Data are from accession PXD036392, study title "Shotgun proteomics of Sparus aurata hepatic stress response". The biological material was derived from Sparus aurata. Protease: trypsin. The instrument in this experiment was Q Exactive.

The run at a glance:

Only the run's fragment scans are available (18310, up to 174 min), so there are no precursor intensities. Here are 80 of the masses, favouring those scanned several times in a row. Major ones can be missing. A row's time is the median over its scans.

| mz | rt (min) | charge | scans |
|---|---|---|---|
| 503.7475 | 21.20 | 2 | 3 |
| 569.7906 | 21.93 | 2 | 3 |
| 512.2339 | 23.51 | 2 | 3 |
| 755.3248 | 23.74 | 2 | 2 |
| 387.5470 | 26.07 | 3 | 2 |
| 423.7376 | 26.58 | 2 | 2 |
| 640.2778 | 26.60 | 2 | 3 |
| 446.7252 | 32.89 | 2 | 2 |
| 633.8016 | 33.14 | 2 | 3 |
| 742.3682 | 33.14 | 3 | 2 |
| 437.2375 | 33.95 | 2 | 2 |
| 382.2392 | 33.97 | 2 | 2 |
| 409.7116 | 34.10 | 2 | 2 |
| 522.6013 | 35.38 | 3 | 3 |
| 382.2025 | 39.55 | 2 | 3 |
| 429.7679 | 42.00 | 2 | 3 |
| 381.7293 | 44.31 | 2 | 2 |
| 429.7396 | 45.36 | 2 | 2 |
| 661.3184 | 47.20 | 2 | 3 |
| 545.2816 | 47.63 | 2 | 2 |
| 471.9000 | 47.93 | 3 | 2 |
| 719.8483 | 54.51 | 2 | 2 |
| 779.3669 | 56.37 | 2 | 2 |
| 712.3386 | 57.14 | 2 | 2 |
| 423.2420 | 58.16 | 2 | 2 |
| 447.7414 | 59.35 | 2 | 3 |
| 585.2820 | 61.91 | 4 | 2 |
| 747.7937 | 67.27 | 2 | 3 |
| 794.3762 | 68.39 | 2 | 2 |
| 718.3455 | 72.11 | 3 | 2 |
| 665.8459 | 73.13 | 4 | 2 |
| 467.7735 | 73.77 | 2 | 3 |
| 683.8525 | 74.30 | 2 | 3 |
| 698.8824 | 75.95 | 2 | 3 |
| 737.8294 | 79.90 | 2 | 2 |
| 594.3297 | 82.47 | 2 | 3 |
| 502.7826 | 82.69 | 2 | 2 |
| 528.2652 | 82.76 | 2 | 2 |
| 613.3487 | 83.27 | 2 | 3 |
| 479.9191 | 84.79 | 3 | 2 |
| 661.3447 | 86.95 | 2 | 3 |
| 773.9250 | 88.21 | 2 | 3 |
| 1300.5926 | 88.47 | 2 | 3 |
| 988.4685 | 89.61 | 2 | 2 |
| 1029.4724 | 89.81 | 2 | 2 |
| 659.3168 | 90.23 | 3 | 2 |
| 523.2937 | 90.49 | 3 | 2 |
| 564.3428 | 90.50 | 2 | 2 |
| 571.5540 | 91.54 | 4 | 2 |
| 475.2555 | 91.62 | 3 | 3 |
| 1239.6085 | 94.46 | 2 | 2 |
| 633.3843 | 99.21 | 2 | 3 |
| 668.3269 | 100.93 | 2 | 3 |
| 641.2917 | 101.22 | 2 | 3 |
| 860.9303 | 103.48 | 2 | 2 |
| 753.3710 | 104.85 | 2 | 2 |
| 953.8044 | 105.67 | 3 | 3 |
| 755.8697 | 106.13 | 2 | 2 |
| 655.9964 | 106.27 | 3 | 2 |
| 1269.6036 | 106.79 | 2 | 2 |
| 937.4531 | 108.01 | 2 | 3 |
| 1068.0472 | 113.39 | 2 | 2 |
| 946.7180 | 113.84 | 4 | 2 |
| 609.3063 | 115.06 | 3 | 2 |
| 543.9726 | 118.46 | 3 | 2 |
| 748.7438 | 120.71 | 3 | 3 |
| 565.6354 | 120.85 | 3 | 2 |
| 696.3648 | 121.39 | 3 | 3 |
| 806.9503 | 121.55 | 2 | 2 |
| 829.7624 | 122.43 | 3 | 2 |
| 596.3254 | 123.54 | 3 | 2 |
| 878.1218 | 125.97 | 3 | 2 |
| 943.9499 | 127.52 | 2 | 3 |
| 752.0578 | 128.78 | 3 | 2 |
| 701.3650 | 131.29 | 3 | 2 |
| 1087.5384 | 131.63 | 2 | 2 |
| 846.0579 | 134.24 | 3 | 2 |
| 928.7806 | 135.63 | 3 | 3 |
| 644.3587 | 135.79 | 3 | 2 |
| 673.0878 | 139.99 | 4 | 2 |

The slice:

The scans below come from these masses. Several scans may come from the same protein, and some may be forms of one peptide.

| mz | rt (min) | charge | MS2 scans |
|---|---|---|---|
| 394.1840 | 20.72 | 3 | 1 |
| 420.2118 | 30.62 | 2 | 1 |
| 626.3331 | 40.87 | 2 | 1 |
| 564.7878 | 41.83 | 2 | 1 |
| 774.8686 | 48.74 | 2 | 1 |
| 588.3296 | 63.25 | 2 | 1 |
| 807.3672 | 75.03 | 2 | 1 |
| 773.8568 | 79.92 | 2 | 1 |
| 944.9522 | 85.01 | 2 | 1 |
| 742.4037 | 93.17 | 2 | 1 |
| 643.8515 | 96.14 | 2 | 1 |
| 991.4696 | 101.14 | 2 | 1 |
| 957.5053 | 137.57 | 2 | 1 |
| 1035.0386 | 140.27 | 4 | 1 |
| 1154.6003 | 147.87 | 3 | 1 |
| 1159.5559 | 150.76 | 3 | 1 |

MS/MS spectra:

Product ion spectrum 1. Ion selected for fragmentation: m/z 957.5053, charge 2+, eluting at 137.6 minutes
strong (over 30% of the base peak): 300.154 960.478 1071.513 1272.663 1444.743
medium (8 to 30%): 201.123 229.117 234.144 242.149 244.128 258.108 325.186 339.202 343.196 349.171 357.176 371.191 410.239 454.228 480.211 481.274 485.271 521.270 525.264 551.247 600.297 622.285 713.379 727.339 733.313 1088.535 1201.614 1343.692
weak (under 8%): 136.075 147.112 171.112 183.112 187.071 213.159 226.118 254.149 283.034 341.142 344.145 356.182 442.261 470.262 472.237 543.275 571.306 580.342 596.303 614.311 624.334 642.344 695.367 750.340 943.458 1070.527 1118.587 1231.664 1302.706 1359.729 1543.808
Proposed sequence: LDAAVTAALQPLQAAMDSK - 0.99
Source protein: Cysteine--tRNA ligase, cytoplasmic (CARS1, A0A671X7Q2)
Ion assignments: 960.478 y9; 300.154 b3; 1444.743 y14; 1071.513 y10-NH3; 1272.663 y12; 371.191 b4; 258.108 internal-DAA; 229.117 b2; 357.176 internal-DAAV; 1201.614 y11; 1343.692 y13; 242.149 internal-LQ; 343.196 a4; 713.379 b8; 622.285 y6; 551.247 y5; 339.202 internal-LQP; 1088.535 y10; 481.274 internal-PLQAA; 480.211 y4; 234.144 y2; 349.171 y3; 733.313 y7-NH3; 410.239 internal-ALQP; 201.123 a2; 244.128 internal-TAA; 187.071 internal-DA; 624.334 b7-H2O; 642.344 b7; 1543.808 y15; 695.367 b8-H2O; 750.340 y7; 470.262 b5; 571.306 b6; 1070.527 y10-H2O; 171.112 internal-AV; 147.112 y1; 226.118 internal-QP; 442.261 a5; 943.458 y9-NH3

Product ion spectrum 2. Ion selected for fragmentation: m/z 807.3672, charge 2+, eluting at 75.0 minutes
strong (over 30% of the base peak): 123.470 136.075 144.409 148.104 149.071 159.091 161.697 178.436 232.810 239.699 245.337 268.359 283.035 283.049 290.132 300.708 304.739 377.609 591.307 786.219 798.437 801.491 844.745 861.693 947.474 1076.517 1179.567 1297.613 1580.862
Proposed sequence: WMGYEENLNTATGK - 0.60
Source protein: Anion exchange protein (SLC4A1, A0A671YQ03), if the peptide is right
Ion assignments: 1076.517 y10; 159.091 immonium W; 290.132 a2; 947.474 y9; 591.307 y6; 136.075 immonium Y

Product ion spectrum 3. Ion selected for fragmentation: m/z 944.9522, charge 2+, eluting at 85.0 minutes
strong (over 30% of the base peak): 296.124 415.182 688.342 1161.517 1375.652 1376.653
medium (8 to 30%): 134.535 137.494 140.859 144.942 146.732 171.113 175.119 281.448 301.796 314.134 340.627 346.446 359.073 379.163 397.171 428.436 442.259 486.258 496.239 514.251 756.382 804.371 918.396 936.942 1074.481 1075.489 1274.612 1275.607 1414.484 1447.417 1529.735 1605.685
Proposed sequence: TPDTVTLSGVDDGPMVER - 0.99
Source protein: Ig-like domain-containing protein (A0A671WZL5)
Ion assignments: 1161.517 y11; 688.342 y6; 1375.652 y13; 1376.653 y13 iso1; 296.124 b3-H2O; 415.182 b4; 1275.607 y12 iso1; 1075.489 y10 iso1; 1074.481 y10; 1274.612 y12; 175.119 y1; 397.171 b4-H2O; 171.113 a2; 496.239 b5-H2O; 314.134 b3; 486.258 a5; 514.251 b5; 918.396 y8

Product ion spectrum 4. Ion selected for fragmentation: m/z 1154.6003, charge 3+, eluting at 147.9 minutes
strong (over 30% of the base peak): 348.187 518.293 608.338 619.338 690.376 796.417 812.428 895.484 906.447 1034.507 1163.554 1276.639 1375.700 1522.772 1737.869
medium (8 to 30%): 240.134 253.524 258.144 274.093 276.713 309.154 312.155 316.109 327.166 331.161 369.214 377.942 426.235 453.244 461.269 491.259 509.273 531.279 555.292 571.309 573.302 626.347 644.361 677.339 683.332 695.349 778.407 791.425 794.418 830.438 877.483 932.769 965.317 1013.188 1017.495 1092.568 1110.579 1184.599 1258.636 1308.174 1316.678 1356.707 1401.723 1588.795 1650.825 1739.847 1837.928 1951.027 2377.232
Proposed sequence: GVTSVSLWPGAVQTELVSQFVLEQDTATGINSK - 0.75
Ion assignments: 348.187 y3; 1276.639 y12; 619.338 y6; 518.293 y5; 906.447 y9; 1163.554 y11; 1034.507 y10; 690.376 y7; 812.428 b8-H2O; 1522.772 y14; 1375.700 y13; 1737.869 y16; 331.161 y3-NH3; 791.425 y8; 426.235 b5-H2O; 830.438 b8; 644.361 b7; 1017.495 y10-NH3; 626.347 b7-H2O; 327.166 b4-H2O; 453.244 internal-PGAVQ; 1258.636 y12-H2O; 1316.678 y25^2; 1650.825 y15; 1308.174 y25-NH3^2; 258.144 b3; 531.279 b6; 461.269 y4; 240.134 b3-H2O

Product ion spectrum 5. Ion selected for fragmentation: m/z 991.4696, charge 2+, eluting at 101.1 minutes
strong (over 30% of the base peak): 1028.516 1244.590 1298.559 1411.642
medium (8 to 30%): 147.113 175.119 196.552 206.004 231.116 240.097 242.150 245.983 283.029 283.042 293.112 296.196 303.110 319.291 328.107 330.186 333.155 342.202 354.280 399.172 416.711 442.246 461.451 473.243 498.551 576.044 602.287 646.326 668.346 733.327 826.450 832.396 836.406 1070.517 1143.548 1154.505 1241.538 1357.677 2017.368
Proposed sequence: YEQGFITDPVVMSPNER - 0.99
Source protein: Inosine-5'-monophosphate dehydrogenase (IMPDH2, A0A671YW46)
Ion assignments: 1028.516 y9; 1244.590 y11; 1357.677 y12; 1143.548 y10; 733.327 y6; 330.186 internal-VVM; 602.287 y5; 832.396 y7; 836.406 y15-H2O^2; 293.112 b2; 175.119 y1; 296.196 internal-PVV; 333.155 internal-QGF

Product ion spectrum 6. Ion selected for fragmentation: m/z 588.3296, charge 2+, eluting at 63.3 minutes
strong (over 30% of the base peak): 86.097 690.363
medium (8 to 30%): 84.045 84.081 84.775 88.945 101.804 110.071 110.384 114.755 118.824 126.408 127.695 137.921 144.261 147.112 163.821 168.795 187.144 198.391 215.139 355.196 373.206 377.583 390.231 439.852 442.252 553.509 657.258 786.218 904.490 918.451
Proposed sequence: GTITITAEEIK - 0.90
Source protein: Copine-3 (CPNE1, A0A671YCU1)
Ion assignments: 86.097 immonium L/I; 690.363 y6; 904.490 y8; 355.196 b4-H2O; 147.112 y1; 373.206 b4; 84.045 immonium E-H2O; 84.081 immonium K-NH3

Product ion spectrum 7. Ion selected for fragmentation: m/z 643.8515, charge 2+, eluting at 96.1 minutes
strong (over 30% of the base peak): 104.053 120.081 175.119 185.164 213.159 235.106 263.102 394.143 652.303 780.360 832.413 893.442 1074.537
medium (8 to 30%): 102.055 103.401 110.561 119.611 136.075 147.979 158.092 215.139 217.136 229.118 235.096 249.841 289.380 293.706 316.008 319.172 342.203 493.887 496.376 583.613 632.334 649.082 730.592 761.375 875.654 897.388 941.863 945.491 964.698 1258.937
Proposed sequence: LVELAEALESGR - 0.99
Source protein: Zgc:152830 (zgc:152830, A0A671U9K6)
Ion assignments: 185.164 a2; 1074.537 y10; 832.413 y8; 213.159 b2; 175.119 y1; 945.491 y9; 632.334 y6; 319.172 y3; 761.375 y7; 342.203 b3; 102.055 immonium E; 158.092 y1-NH3

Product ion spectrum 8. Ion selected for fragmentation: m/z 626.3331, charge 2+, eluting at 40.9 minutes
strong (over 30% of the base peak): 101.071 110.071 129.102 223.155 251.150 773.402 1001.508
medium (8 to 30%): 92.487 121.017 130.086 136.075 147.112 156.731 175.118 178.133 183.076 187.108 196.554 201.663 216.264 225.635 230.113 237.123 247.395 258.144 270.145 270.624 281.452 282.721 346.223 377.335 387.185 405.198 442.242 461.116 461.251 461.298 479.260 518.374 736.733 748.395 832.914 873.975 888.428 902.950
Proposed sequence: HLIDPTAVEEK - 0.99
Source protein: Isoleucine--tRNA ligase, cytoplasmic (IARS1, A0A671U5C9)
Ion assignments: 223.155 a2; 110.071 immonium H; 251.150 b2; 1001.508 y9; 773.402 y7; 129.102 y1-H2O; 346.223 b3-H2O; 147.112 y1; 479.260 b4; 888.428 y8; 130.086 y1-NH3; 748.395 b7; 387.185 y3-H2O; 405.198 y3; 258.144 y2-H2O; 461.251 b4-H2O; 270.145 internal-PTA

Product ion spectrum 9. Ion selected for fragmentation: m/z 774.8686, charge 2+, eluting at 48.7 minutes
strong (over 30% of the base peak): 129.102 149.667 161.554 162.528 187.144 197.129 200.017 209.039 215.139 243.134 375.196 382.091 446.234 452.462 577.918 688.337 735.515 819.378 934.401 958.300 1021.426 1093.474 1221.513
Proposed sequence: LTIEASDMGGQAGGNK - 0.99
Source protein: Desmoglein 2 (LOC115573164, A0A671Y448)
Ion assignments: 215.139 b2; 1021.426 y11; 934.401 y10; 819.378 y9; 187.144 a2; 1221.513 y13; 688.337 y8; 129.102 y1-H2O; 375.196 y4; 243.134 internal-IE; 197.129 b2-H2O; 446.234 y5

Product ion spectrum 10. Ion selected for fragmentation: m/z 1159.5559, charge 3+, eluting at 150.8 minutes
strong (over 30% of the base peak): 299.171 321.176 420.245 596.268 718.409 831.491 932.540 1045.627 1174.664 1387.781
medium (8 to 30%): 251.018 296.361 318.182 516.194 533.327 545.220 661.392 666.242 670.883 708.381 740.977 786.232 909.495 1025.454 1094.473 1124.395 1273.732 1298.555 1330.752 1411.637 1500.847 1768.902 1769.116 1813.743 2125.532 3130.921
Proposed sequence: FGIYDIDNSSADLGDDDYLGGVELTLGQIVSSK - 0.99
Source protein: Copine-3 (CPNE1, A0A671YCU1)
Ion assignments: 932.540 y9; 1387.781 y14; 321.176 y3; 718.409 y7; 420.245 y4; 831.491 y8; 1045.627 y10; 1174.664 y11; 596.268 b5; 299.171 internal-LGQ; 1330.752 y13; 1298.555 b12; 1273.732 y12; 1813.743 b17; 318.182 b3; 533.327 y5; 1411.637 b13; 661.392 y6; 1500.847 y15; 1025.454 b9; 1094.473 b10-H2O

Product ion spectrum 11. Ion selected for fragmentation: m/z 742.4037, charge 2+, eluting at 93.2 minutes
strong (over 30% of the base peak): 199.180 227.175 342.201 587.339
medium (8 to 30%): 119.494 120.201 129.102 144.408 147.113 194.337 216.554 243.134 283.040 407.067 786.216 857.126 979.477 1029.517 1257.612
Proposed sequence: ILDINDNVPTLEK - 0.90
Source protein: Desmoglein 2 (LOC115573164, A0A671Y448)
Ion assignments: 587.339 y5; 199.180 a2; 342.201 b3; 227.175 b2; 1029.517 y9; 243.134 internal-LE; 129.102 y1-H2O; 147.113 y1

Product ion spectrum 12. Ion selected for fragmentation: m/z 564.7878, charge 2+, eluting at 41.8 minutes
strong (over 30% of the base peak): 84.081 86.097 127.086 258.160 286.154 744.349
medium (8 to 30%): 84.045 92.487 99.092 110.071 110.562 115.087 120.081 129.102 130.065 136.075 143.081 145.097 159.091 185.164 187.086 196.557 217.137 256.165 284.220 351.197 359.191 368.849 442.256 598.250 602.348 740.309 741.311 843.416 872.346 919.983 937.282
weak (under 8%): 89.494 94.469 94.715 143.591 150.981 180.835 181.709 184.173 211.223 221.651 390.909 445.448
Proposed sequence: VWVPNSSPDK - 0.90
Source protein: Phospholipase A2-activating protein (PLAA, A0A671YXC1)
Ion assignments: 286.154 b2; 744.349 y7; 258.160 a2; 84.081 immonium K-NH3; 129.102 y1-H2O; 843.416 y8; 359.191 y3; 159.091 immonium W; 598.250 internal-PNSSPD

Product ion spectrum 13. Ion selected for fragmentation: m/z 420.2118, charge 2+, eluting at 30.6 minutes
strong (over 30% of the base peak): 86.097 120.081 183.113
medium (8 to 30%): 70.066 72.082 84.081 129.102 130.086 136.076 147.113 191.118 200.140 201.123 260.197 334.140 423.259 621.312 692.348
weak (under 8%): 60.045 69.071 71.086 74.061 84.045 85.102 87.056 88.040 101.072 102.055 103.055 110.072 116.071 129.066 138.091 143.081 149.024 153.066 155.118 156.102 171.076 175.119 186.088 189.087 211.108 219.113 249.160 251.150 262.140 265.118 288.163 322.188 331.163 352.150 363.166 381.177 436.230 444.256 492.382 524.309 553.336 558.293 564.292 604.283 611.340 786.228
Proposed sequence: FAGQNFR - 0.99
Source protein: phosphopyruvate hydratase (ENO1, A0A671TRG5)
Ion assignments: 120.081 immonium F; 191.118 a2; 621.312 y5; 692.348 y6; 175.119 y1; 219.113 b2; 84.045 immonium Q-NH3; 87.056 immonium N; 436.230 y3; 101.072 immonium Q; 564.292 y4; 604.283 y5-NH3; 322.188 y2

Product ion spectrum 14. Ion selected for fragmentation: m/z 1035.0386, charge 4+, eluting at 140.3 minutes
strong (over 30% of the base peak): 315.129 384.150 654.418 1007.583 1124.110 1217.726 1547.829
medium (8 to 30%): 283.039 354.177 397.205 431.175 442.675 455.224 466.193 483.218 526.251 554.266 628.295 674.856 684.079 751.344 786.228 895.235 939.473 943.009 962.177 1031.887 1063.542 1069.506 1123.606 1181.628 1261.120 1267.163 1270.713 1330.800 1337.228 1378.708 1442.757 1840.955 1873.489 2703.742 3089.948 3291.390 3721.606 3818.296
Proposed sequence: no confident match

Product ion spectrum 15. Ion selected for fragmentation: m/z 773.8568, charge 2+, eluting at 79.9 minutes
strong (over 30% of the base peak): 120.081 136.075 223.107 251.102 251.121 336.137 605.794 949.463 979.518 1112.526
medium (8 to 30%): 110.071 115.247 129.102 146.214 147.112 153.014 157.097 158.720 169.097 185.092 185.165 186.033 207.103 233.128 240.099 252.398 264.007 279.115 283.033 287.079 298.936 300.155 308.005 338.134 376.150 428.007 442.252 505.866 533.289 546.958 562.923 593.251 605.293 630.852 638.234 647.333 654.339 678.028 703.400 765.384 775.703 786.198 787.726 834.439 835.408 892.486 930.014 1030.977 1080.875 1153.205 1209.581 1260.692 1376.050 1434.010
Proposed sequence: SYSPYDMQESIVK - 0.99
Source protein: Annexin (ANXA2, A0A671Y5T0)
Ion assignments: 223.107 a2; 949.463 y8; 251.102 b2; 136.075 immonium Y; 1112.526 y9; 834.439 y7; 376.150 internal-PYD; 129.102 y1-H2O; 703.400 y6; 1209.581 y10; 338.134 b3; 605.293 y10^2; 147.112 y1

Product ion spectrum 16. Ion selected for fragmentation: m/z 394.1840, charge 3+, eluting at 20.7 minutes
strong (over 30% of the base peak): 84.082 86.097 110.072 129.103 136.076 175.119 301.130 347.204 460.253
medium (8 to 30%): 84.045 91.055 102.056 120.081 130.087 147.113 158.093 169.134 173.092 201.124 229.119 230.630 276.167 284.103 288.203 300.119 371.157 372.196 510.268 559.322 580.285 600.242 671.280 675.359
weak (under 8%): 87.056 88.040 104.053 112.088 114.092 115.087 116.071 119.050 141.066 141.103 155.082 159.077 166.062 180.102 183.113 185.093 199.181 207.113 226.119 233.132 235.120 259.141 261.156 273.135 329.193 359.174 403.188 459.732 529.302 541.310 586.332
Proposed sequence: YHPSDAYATR - 0.99
Source protein: Anion exchange protein (SLC4A1, A0A671YQ03)
Ion assignments: 136.076 immonium Y; 347.204 y3; 110.072 immonium H; 175.119 y1; 301.130 b2; 510.268 y4; 276.167 y2; 158.093 y1-NH3; 300.119 internal-PSD; 671.280 b6; 600.242 b5; 371.157 internal-PSDA; 88.040 immonium D; 259.141 y2-NH3; 273.135 a2; 112.088 immonium R-NH3; 329.193 y3-H2O

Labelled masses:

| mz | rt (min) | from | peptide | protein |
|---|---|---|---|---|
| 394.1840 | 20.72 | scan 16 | YHPSDAYATR | SLC4A1 |
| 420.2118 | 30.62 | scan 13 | FAGQNFR | ENO1 |
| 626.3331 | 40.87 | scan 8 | HLIDPTAVEEK | IARS1 |
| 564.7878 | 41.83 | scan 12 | VWVPNSSPDK | PLAA |
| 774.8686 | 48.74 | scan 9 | LTIEASDMGGQAGGNK | Desmoglein 2 (A0A671Y448) |
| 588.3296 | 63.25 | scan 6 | GTITITAEEIK | CPNE1 |
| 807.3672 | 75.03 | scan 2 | WMGYEENLNTATGK (uncertain) | SLC4A1, if the peptide is right |
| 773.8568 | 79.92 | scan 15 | SYSPYDMQESIVK | ANXA2 |
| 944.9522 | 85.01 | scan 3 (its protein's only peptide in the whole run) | TPDTVTLSGVDDGPMVER | Ig-like domain-containing protein (A0A671WZL5) (rests on one peptide) |
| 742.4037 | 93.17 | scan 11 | ILDINDNVPTLEK | Desmoglein 2 (A0A671Y448) |
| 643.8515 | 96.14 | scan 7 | LVELAEALESGR | Zgc:152830 (A0A671U9K6) |
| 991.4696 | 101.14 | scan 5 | YEQGFITDPVVMSPNER | IMPDH2 |
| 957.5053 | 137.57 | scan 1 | LDAAVTAALQPLQAAMDSK | CARS1 |
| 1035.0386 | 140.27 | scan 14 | not assigned | - |
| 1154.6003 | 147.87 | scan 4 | GVTSVSLWPGAVQTELVSQFVLEQDTATGINSK (uncertain) | - |
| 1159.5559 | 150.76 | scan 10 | FGIYDIDNSSADLGDDDYLGGVELTLGQIVSSK | CPNE1 |

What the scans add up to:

- Scans 6 and 10: 2 peptides of Copine-3 (CPNE1, A0A671YCU1). These scans cover residues 76-108 and 125-135 of its 530 residues.
- Scans 9 and 11: 2 peptides of Desmoglein 2 (LOC115573164, A0A671Y448). These scans cover residues 217-232 and 241-253 of its 1003 residues.